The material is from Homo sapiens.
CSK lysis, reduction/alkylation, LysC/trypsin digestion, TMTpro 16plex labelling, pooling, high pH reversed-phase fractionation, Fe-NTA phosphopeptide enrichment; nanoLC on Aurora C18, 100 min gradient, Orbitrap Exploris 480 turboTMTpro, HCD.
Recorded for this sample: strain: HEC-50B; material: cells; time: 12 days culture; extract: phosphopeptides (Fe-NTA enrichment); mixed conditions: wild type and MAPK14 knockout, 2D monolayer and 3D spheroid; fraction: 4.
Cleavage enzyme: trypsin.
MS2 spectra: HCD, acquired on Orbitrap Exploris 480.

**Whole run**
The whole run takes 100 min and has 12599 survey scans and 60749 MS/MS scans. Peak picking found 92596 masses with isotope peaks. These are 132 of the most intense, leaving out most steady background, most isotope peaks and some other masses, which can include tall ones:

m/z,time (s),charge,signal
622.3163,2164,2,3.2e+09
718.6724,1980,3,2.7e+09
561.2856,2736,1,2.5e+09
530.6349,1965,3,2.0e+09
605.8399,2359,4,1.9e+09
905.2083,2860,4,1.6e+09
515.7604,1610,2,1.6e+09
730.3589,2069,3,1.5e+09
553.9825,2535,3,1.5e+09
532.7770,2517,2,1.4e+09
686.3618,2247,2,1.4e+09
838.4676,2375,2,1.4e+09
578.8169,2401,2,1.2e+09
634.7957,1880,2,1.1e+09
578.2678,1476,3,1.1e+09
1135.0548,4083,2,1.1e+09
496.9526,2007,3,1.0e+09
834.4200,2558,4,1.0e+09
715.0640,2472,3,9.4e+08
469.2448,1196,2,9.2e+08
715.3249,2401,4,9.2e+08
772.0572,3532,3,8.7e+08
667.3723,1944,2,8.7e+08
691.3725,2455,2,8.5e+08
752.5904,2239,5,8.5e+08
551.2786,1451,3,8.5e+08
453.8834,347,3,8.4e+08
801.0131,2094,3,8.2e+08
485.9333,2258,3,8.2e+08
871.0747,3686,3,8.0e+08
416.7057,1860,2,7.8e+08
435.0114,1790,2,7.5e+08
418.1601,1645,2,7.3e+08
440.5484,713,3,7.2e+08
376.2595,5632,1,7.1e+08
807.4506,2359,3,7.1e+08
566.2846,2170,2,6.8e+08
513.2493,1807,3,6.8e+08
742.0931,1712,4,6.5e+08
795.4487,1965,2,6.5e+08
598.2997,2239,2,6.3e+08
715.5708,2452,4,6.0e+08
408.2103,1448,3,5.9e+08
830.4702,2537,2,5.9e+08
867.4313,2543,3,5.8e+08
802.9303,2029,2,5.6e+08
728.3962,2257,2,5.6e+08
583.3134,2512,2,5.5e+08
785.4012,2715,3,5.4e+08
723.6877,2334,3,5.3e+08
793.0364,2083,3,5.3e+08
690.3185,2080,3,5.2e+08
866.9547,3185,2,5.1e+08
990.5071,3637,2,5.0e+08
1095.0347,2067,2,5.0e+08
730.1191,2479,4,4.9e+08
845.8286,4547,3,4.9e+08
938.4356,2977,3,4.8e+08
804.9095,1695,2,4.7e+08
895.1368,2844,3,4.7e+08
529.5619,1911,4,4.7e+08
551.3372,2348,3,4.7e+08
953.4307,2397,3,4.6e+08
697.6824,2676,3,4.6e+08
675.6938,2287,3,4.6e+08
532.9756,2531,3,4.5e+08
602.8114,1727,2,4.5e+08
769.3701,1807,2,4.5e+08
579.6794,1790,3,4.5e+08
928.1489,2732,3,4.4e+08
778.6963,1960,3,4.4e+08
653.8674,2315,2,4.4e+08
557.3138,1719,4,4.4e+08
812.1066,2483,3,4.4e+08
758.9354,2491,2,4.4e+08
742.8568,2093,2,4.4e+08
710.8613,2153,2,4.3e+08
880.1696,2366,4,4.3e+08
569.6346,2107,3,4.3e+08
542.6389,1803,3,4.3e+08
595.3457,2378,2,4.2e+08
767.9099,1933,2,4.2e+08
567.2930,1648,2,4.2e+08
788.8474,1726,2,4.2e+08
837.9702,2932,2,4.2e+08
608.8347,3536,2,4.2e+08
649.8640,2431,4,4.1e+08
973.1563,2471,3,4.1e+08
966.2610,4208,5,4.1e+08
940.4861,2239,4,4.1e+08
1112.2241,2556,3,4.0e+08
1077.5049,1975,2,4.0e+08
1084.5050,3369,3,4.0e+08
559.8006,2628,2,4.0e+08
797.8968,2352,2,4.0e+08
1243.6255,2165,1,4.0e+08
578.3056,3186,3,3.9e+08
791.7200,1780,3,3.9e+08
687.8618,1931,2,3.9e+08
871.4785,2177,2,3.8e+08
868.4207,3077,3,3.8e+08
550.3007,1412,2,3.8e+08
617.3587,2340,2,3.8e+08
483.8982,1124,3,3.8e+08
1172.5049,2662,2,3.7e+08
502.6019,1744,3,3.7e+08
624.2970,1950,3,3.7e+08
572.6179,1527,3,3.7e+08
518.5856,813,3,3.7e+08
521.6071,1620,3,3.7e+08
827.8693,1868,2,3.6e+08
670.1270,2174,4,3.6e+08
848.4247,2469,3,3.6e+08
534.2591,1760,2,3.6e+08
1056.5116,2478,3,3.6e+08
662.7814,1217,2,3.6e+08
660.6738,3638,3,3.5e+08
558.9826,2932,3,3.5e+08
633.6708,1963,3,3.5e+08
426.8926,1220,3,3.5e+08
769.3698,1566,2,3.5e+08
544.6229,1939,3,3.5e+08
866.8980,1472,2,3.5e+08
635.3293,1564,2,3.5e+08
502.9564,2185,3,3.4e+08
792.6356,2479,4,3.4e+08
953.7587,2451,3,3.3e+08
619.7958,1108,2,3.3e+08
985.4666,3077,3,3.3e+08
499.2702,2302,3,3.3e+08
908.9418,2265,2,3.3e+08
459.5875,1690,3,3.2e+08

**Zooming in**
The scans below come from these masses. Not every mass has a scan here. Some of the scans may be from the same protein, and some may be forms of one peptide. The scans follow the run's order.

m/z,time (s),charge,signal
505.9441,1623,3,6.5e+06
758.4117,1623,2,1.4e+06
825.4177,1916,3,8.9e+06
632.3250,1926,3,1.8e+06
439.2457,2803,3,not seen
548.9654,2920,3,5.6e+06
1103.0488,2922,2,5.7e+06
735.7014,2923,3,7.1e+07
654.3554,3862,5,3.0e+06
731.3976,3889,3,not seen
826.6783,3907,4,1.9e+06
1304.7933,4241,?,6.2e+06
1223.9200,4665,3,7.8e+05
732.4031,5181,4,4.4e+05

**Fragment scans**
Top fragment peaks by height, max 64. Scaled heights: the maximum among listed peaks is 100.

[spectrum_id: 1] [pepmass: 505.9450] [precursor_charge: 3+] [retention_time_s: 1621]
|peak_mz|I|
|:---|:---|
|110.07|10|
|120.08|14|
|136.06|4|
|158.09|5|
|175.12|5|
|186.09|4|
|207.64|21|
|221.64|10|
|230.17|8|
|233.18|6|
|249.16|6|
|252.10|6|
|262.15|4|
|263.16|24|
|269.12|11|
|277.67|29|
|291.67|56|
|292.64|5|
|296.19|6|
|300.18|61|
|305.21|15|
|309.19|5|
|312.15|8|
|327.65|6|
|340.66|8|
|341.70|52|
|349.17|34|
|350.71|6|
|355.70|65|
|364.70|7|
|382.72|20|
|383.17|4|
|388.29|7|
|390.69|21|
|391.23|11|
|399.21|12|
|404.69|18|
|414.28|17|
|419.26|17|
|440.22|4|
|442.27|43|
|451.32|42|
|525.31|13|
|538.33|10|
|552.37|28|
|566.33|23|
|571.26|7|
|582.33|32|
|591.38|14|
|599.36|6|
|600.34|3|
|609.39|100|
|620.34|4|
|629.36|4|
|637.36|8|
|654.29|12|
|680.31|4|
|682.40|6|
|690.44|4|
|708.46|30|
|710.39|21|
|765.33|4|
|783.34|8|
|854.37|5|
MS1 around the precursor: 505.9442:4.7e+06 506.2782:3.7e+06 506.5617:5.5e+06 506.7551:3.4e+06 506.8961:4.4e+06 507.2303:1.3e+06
Best hit: (tmtpro)-HT(ph)GQVGTK(tmtpro) (prob. 99%)
Assignments: 110.07 = imm(H) | 158.09 = int. GQ-CO | 186.09 = int. GQ | 221.64 = b1++ | 263.16 = b2-H3PO4++ | 291.67 = b3-H3PO4++ | 296.19 = y3-H2O++ | 305.21 = tag ion | 312.15 = b2++ | 340.66 = b3++ | 355.70 = b4-H3PO4++ | 404.69 = b4++ | 414.28 = a1+ | 442.27 = b1+ | 451.32 = y1+ | 525.31 = b2-H3PO4+ | 552.37 = y2+ | 582.33 = b3-H3PO4+ | 591.38 = y3-H2O+ | 609.39 = y3+ | 680.31 = b3+ | 690.44 = y4-H2O+ | 708.46 = y4+ | 710.39 = b4-H3PO4+

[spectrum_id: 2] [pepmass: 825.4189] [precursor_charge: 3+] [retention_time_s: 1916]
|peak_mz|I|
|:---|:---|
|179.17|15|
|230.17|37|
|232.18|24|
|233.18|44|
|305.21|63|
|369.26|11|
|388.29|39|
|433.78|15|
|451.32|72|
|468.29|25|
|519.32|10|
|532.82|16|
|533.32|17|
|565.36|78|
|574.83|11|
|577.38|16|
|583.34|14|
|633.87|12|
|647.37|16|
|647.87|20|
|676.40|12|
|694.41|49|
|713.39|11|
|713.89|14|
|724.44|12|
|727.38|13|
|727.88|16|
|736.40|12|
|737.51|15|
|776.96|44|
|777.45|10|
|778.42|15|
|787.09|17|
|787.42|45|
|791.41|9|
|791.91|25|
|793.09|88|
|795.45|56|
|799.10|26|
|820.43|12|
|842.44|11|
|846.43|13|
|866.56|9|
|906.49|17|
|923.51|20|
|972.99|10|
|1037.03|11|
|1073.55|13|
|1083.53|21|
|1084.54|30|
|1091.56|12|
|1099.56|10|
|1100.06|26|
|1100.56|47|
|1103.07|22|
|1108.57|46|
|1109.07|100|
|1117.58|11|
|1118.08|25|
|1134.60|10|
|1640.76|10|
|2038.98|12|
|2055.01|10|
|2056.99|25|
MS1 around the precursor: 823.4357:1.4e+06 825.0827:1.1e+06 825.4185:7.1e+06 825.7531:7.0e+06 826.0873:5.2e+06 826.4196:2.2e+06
Best hit: (tmtpro)-K(tmtpro)ES(ph)ETQC(cam)QTENK(tmtpro) (prob. 99%)
Assignments: 305.21 = tag ion | 369.26 = b1++ | 433.78 = b2++ | 451.32 = y1+ | 468.29 = b3-H3PO4++ | 532.82 = b4-H3PO4++ | 533.32 = b4-H3PO4++ iso1 | 565.36 = y2+ | 583.34 = b5-H3PO4++ | 647.37 = b6-H3PO4++ | 647.87 = b6-H3PO4++ iso1 | 676.40 = y3-H2O+ | 694.41 = y3+ | 727.38 = b7-H3PO4++ | 727.88 = b7-H3PO4++ iso1 | 737.51 = b1+ | 777.45 = y4-H2O+ | 778.42 = y4-NH3+ | 791.41 = b8-H3PO4++ | 795.45 = y4+ | 866.56 = b2+ | 906.49 = y5-NH3+ | 923.51 = y5+ | 1083.53 = y6+

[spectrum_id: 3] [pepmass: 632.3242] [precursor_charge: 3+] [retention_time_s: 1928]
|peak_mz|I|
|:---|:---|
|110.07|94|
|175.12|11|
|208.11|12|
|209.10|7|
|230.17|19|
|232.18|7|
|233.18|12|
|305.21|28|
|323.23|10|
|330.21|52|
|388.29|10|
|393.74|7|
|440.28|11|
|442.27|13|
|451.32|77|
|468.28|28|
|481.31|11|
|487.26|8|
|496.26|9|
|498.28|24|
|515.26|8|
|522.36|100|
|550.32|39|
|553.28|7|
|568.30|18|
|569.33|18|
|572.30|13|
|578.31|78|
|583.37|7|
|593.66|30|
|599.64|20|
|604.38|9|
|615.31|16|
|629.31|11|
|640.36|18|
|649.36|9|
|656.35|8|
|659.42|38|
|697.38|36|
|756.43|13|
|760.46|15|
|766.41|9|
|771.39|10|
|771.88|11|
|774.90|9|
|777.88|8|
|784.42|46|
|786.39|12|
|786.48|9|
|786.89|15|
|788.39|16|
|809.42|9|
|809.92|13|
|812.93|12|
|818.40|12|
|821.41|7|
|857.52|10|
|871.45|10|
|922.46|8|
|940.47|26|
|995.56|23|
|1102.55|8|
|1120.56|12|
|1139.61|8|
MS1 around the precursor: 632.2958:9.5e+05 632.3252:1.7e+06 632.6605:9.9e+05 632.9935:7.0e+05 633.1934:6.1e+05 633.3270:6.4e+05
Best hit: (tmtpro)-YTAGSSS(ph)PTHAK(tmtpro) (prob. 95%)
Assignments: 110.07 = imm(H) | 209.10 = int. HA | 305.21 = tag ion | 330.21 = y3++ | 440.28 = a1+ | 451.32 = y1+ | 468.28 = b1+ | 522.36 = y2+ | 569.33 = b2+ | 640.36 = b3+ | 659.42 = y3+ | 697.38 = b4+ | 756.43 = a5+ | 760.46 = y4+ | 766.41 = b5-H2O+ | 784.42 = b5+ | 857.52 = y5+ | 871.45 = b6+ | 940.47 = b7-H3PO4+

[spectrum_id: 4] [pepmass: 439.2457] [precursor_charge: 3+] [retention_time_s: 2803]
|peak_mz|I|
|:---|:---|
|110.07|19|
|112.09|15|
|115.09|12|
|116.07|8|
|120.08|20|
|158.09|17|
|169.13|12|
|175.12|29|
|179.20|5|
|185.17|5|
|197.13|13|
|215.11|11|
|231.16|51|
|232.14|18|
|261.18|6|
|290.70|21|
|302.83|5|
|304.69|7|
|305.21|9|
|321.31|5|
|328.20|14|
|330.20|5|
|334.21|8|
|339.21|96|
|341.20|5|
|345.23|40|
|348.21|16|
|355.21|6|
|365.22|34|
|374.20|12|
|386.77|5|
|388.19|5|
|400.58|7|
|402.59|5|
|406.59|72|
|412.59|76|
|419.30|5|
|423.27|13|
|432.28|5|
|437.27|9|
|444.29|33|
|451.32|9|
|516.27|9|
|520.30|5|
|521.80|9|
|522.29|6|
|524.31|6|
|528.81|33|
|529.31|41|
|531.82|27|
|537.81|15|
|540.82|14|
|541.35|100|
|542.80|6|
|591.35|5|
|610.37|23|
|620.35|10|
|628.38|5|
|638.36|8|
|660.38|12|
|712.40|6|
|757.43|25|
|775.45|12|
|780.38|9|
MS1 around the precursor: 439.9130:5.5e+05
Best hit: (tmtpro)-RFS(ph)PVLGR (prob. 99%)
Assignments: 112.09 = imm(R-NH3) | 120.08 = imm(F) | 158.09 = y1-NH3+ | 169.13 = int. PV-CO | 175.12 = y1+ | 197.13 = int. PV | 215.11 = y2-NH3+ | 231.16 = b1++ | 232.14 = y2+ | 304.69 = b2++ | 305.21 = tag ion | 328.20 = y3-NH3+ | 339.21 = b3-H3PO4++ | 345.23 = y3+ | 388.19 = b3++ | 406.59 = p-H3PO4+++ | 437.27 = b5-H3PO4++ | 444.29 = y4+ | 524.31 = y5-NH3+ | 541.35 = y5+ | 542.80 = b6++ | 591.35 = b2-NH3+ | 610.37 = y6-H3PO4+ | 757.43 = y7-H3PO4+

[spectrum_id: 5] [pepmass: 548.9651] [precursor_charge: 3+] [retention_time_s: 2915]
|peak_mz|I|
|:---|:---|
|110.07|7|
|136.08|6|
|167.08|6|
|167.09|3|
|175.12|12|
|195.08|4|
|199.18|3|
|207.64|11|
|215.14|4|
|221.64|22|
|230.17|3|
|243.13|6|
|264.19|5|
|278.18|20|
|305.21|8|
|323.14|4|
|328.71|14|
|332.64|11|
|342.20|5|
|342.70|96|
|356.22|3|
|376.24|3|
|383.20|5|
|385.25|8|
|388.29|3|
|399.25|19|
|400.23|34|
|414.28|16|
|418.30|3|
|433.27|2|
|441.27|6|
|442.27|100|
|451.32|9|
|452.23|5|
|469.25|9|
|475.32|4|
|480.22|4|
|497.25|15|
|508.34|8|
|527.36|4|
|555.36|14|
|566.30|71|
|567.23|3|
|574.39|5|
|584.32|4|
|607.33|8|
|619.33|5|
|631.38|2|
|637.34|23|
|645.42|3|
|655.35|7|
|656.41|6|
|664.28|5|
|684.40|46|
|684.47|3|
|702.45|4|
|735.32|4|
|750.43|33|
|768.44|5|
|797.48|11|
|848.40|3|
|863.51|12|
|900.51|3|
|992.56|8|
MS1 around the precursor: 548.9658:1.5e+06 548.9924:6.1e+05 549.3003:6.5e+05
Best hit: (tmtpro)-HIEIIAPS(ph)PQR (prob. 99%)
Assignments: 110.07 = imm(H) | 175.12 = y1+ | 215.14 = int. IE-CO | 221.64 = b1++ | 243.13 = int. IE | 278.18 = b2++ | 305.21 = tag ion | 332.64 = y5++ | 342.70 = b3++ | 356.22 = int. IEI | 383.20 = y3-NH3+ | 399.25 = b4++ | 400.23 = y3+ | 414.28 = a1+ | 442.27 = b1+ | 469.25 = y4-H3PO4+ | 527.36 = a2+ | 555.36 = b2+ | 566.30 = y5-H3PO4+ | 567.23 = y4+ | 637.34 = y6-H3PO4+ | 656.41 = a3+ | 664.28 = y5+ | 684.40 = b3+ | 735.32 = y6+ | 750.43 = y7-H3PO4+ | 797.48 = b4+ | 848.40 = y7+ | 863.51 = y8-H3PO4+ | 992.56 = y9-H3PO4+

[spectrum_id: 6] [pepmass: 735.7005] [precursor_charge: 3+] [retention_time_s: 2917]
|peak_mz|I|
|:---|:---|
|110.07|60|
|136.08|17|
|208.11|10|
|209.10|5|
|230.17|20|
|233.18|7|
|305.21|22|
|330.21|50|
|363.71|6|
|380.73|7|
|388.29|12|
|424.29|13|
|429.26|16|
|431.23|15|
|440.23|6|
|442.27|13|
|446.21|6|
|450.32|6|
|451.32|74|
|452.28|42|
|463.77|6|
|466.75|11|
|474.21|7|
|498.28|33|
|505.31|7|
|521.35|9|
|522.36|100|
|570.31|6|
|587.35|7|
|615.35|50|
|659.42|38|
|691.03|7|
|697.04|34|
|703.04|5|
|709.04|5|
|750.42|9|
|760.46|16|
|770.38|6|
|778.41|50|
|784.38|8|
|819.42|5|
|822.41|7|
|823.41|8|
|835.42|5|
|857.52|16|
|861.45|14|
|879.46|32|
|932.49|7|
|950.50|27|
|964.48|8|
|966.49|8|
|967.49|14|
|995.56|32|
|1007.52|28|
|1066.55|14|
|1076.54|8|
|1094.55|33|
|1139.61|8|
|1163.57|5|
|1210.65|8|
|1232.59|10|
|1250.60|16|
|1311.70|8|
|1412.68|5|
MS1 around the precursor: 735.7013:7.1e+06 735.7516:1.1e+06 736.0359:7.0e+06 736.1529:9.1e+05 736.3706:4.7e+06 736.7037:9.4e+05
Against scan 3, this peptide measures about 310.13 Da heavier. Shared peaks include that scan's y1+, y2+, y3+, y3++, y4+ and y5+. Shifted by that mass: that scan's b1+ to 778.41 (b3+ here), b2+ to 879.46 (b4+ here), b3+ to 950.50 (b5+ here), b4+ to 1007.52 (b6+ here), b5+ to 1094.55 (b7+ here).
Best hit: (tmtpro)-FYYTAGSSS(ph)PTHAK(tmtpro) (prob. 95%)
Assignments: 110.07 = imm(H) | 136.08 = imm(Y) | 209.10 = int. HA | 305.21 = tag ion | 330.21 = y3++ | 380.73 = y4++ | 424.29 = a1+ | 429.26 = y5++ | 451.32 = y1+ | 452.28 = b1+ | 463.77 = y6-H3PO4++ | 522.36 = y2+ | 587.35 = a2+ | 615.35 = b2+ | 659.42 = y3+ | 703.04 = p-H3PO4+++ | 750.42 = a3+ | 760.46 = y4+ | 778.41 = b3+ | 857.52 = y5+ | 861.45 = b4-H2O+ | 879.46 = b4+ | 932.49 = b5-H2O+ | 950.50 = b5+ | 1007.52 = b6+ | 1066.55 = a7+ | 1076.54 = b7-H2O+ | 1094.55 = b7+ | 1163.57 = b8-H2O+ | 1250.60 = b9-H3PO4+

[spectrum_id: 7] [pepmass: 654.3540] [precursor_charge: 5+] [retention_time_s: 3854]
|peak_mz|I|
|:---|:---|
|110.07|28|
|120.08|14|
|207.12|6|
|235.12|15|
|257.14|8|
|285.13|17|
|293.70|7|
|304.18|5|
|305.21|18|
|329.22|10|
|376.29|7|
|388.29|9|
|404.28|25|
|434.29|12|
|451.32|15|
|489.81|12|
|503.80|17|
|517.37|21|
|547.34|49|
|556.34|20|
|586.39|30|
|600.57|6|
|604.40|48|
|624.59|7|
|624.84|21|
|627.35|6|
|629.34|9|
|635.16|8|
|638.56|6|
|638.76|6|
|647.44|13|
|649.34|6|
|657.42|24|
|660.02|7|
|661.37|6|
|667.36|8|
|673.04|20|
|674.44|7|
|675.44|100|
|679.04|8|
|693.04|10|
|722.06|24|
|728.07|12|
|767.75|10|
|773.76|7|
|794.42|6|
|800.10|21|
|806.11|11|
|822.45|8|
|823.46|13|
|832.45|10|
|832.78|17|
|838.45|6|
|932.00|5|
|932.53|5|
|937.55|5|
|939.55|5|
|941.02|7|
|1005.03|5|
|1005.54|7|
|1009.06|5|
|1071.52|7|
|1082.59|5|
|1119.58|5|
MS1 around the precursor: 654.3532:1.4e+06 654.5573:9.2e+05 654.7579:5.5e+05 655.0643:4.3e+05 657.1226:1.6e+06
Best hit: (tmtpro)-VLSAPPHFHFGQTNRT(ph)PEFLRK(tmtpro) (prob. 80%); else (tmtpro)-VLSAPPHFHFGQT(ph)NRTPEFLRK(tmtpro) (prob. 10%)
Localization is not certain.
Assignments (best match): 110.07 = imm(H) | 120.08 = imm(F) | 207.12 = int. PH-CO | 235.12 = int. PH | 257.14 = int. HF-CO | 285.13 = int. HF | 305.21 = tag ion | 376.29 = a1+ | 404.28 = b1+ | 434.29 = y4++ | 451.32 = y1+ | 489.81 = y5-H2O++ | 503.80 = b7++ | 517.37 = b2+ | 547.34 = y6++ | 586.39 = b3-H2O+ | 604.40 = b3+ | 647.44 = a4+ | 657.42 = b4-H2O+ | 660.02 = y13+++ | 675.44 = b4+ | 1009.06 = y14-H3PO4++ | 1082.59 = y15-H3PO4++

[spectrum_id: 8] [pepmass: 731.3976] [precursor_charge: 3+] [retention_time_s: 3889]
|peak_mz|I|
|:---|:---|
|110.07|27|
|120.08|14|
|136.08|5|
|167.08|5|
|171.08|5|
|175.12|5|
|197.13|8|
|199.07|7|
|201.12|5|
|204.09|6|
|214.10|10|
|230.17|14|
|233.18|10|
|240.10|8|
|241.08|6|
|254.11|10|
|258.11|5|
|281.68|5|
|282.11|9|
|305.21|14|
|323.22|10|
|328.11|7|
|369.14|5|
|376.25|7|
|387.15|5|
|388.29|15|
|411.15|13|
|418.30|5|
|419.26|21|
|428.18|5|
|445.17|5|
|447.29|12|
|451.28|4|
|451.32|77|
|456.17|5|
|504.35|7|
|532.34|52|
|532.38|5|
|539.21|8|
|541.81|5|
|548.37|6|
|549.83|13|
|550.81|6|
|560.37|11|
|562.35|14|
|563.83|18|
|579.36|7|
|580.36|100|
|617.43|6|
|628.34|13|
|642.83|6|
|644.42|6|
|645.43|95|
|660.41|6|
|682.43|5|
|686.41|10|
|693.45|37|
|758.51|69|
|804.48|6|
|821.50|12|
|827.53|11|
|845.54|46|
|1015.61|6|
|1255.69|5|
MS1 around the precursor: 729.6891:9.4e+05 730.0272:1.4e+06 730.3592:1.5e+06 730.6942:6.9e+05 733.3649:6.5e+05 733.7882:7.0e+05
Best hit: (tmtpro)-NLLLSTS(ph)EEQIEK(tmtpro) (prob. 80%); else (tmtpro)-NLLLST(ph)SEEQIEK(tmtpro) (prob. 15%)
Localization is not certain.
Assignments (best match): 201.12 = int. LS | 240.10 = int. EQ-H2O | 258.11 = int. EQ | 281.68 = y2-H2O++ | 305.21 = tag ion | 369.14 = int. EEQ-H2O | 387.15 = int. EEQ | 419.26 = b1+ | 451.32 = y1+ | 504.35 = a2+ | 532.34 = b2+ | 562.35 = y2-H2O+ | 580.36 = y2+ | 617.43 = a3+ | 645.43 = b3+ | 693.45 = y3+ | 758.51 = b4+ | 804.48 = y4-NH3+ | 821.50 = y4+ | 827.53 = b5-H2O+ | 845.54 = b5+ | 1015.61 = b7-H3PO4+

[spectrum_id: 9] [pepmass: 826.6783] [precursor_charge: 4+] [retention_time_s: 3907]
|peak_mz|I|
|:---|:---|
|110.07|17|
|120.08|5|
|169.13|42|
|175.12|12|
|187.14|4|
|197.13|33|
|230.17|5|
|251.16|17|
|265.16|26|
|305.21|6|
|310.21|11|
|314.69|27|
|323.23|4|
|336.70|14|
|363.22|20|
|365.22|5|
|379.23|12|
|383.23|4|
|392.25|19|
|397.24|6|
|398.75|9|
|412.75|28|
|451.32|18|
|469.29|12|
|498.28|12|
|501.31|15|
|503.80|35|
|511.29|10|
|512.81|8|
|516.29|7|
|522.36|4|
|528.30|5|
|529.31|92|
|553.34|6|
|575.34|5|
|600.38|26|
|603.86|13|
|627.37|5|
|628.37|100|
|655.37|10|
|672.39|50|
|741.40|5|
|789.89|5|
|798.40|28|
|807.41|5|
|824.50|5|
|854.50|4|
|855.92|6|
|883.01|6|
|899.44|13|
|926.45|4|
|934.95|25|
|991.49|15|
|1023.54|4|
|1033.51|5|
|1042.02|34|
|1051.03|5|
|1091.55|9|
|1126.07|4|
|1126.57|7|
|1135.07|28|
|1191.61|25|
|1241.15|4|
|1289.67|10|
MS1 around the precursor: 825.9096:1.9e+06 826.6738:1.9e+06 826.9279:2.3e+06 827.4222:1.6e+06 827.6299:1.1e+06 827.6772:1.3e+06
Best hit: (tmtpro)-SHVPVLSVTLASDNAQNQGELS(ph)PPFRR (prob. 98%)
Assignments: 110.07 = imm(H) | 120.08 = imm(F) | 169.13 = int. VP-CO | 175.12 = y1+ | 197.13 = int. VP | 265.16 = b2++ | 305.21 = tag ion | 310.21 = int. PVL | 314.69 = b3++ | 336.70 = y5++ | 363.22 = b4++ | 392.25 = b1+ | 397.24 = int. PVLS | 412.75 = b5++ | 469.29 = b6++ | 498.28 = int. PPFR | 501.31 = a2+ | 503.80 = b7-H2O++ | 511.29 = b2-H2O+ | 512.81 = b7++ | 529.31 = b2+ | 553.34 = b8-H2O++ | 575.34 = y4+ | 600.38 = a3+ | 603.86 = b9-H2O++ | 628.37 = b3+ | 655.37 = y5-NH3+ | 672.39 = y5+ | 798.40 = y14-H3PO4++ | 824.50 = b5+ | 854.50 = y7-H3PO4+ | 855.92 = y15-H3PO4++ | 899.44 = y16-H3PO4++ | 934.95 = y17-H3PO4++ | 991.49 = y18-H3PO4++ | 1042.02 = y19-H3PO4++ | 1091.55 = y20-H3PO4++ | 1135.07 = y21-H3PO4++ | 1191.61 = y22-H3PO4++ | 1241.15 = y23-H3PO4++ | 1289.67 = y24-H3PO4++

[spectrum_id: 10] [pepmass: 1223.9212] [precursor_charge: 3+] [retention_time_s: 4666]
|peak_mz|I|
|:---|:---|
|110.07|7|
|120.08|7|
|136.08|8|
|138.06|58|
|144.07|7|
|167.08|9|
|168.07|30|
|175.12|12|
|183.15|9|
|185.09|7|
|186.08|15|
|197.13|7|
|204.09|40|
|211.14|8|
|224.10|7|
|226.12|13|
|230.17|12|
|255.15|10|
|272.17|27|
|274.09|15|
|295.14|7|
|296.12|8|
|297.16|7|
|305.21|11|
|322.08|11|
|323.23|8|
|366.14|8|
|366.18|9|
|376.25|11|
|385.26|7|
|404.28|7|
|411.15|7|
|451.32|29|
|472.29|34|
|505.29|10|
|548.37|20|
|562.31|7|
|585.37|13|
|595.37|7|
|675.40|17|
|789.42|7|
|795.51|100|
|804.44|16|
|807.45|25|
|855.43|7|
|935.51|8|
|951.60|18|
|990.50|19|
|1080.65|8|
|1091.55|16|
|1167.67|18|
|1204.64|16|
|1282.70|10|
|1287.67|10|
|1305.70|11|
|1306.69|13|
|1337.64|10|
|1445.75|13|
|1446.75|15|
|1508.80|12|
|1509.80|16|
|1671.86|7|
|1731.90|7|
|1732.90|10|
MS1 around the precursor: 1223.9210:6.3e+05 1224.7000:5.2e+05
Best hit: (tmtpro)-AEGIEGETLTAS(ph)PQAPGS(ph)PEDSEGVPLISLPR as its M+1 isotope (prob. 95%)
Assignments: 175.12 = y1+ | 183.15 = int. PL-CO | 197.13 = int. VP | 211.14 = int. PL | 226.12 = int. PQ | 255.15 = y2-NH3+ | 272.17 = y2+ | 297.16 = int. PQA | 305.21 = tag ion | 322.08 = int. PGS(ph) | 376.25 = b1+ | 385.26 = y3+ | 472.29 = y4+ | 505.29 = b2+ | 562.31 = b3+ | 585.37 = y5+ | 675.40 = b4+ | 789.42 = y15-H3PO4++ | 795.51 = y7+ | 804.44 = b5+ | 951.60 = y9+ | 990.50 = b7+ | 1080.65 = y10+ | 1091.55 = b8+ | 1167.67 = y11+ | 1204.64 = b9+ | 1282.70 = y12+ | 1287.67 = b10-H2O+ | 1305.70 = b10+ | 1306.69 = b10+ iso1 | 1445.75 = b12-H3PO4+ | 1446.75 = b12-H3PO4+ iso1 | 1508.80 = y14+ | 1509.80 = y14+ iso1 | 1731.90 = y17-H3PO4+ | 1732.90 = y17-H3PO4+ iso1

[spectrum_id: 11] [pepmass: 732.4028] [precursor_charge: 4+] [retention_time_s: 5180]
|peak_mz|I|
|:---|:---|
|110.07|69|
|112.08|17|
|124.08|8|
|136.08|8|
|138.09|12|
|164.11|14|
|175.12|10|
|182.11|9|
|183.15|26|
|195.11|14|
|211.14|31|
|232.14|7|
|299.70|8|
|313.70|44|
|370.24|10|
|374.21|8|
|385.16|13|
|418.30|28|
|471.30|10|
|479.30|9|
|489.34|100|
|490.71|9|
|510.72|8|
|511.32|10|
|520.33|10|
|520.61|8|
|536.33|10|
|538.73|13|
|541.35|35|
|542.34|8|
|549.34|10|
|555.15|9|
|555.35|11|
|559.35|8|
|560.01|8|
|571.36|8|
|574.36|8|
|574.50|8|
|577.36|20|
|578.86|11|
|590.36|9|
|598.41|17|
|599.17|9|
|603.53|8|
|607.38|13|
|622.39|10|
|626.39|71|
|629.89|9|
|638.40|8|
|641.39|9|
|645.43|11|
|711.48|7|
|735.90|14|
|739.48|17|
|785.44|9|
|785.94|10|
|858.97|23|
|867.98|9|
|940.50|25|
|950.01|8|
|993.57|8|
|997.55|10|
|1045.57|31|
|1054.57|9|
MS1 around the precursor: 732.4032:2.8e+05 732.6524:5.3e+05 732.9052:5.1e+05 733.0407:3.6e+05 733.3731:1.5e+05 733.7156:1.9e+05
Compared with scan 4, the neutral mass is about 1610.87 Da heavier. Recurring here: that scan's y1+, y2+ and y5+.
Best hit: (tmtpro)-IAHIPLYFVNAQFPRFS(ph)PVLGR (prob. 99%)
Assignments: 110.07 = imm(H) | 136.08 = imm(Y) | 175.12 = y1+ | 183.15 = int. IP-CO | 211.14 = int. IP | 232.14 = y2+ | 313.70 = b3++ | 370.24 = b4++ | 374.21 = int. PLY | 418.30 = b1+ | 489.34 = b2+ | 541.35 = y5+ | 598.41 = a3+ | 626.39 = b3+ | 711.48 = a4+ | 735.90 = y13-H3PO4++ | 739.48 = b4+ | 785.44 = y14-H3PO4++ | 785.94 = y14-H3PO4++ iso1 | 858.97 = y15-H3PO4++ | 940.50 = y16-H3PO4++ | 1045.57 = y18-H3PO4++

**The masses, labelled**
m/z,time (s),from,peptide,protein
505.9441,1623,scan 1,(tmtpro)-HT(ph)GQVGTK(tmtpro),EIF2AK3
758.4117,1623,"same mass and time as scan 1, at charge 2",(tmtpro)-HT(ph)GQVGTK(tmtpro),EIF2AK3
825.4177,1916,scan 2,(tmtpro)-K(tmtpro)ES(ph)ETQC(cam)QTENK(tmtpro),EIF2AK3
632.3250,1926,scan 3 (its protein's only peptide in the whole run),(tmtpro)-YTAGSSS(ph)PTHAK(tmtpro),CLDN11 (rests on one peptide)
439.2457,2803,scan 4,(tmtpro)-RFS(ph)PVLGR,AAAS
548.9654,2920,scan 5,(tmtpro)-HIEIIAPS(ph)PQR,EIF2AK3
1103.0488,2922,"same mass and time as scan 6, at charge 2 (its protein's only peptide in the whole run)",(tmtpro)-FYYTAGSSS(ph)PTHAK(tmtpro),CLDN11 (rests on one peptide)
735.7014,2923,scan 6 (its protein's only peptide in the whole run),(tmtpro)-FYYTAGSSS(ph)PTHAK(tmtpro),CLDN11 (rests on one peptide)
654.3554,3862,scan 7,(tmtpro)-VLSAPPHFHFGQTNRT(ph)PEFLRK(tmtpro) (site uncertain),EEF1G
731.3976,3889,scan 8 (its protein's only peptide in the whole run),(tmtpro)-NLLLSTS(ph)EEQIEK(tmtpro) (site uncertain),IFNAR1 (rests on one peptide)
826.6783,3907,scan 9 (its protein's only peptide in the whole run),(tmtpro)-SHVPVLSVTLASDNAQNQGELS(ph)PPFRR,SZT2 (rests on one peptide)
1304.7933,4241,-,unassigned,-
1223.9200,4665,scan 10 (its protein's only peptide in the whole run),(tmtpro)-AEGIEGETLTAS(ph)PQAPGS(ph)PEDSEGVPLISLPR as its M+1 isotope,SZT2 (rests on one peptide)
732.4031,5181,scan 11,(tmtpro)-IAHIPLYFVNAQFPRFS(ph)PVLGR,AAAS

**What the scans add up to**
- Scans 1, 2 and 5: 3 peptides of Eukaryotic translation initiation factor 2-alpha kinase 3 (EIF2AK3, Q9NZJ5). These scans cover residues 553-564, 708-718 and 981-988 of its 1116 residues.
- Scans 3 and 6: 2 peptides of Claudin-11 (CLDN11, O75508). These scans cover residues 190-203 of its 207 residues.
- Scans 4 and 11: 2 peptides of Aladin (AAAS, Q9NRG9). These scans cover residues 479-500 of its 546 residues.
- Scans 9 and 10: 2 peptides of KICSTOR complex protein SZT2 (SZT2, Q5T011). These scans cover residues 1188-1214 and 1808-1839 of its 3432 residues.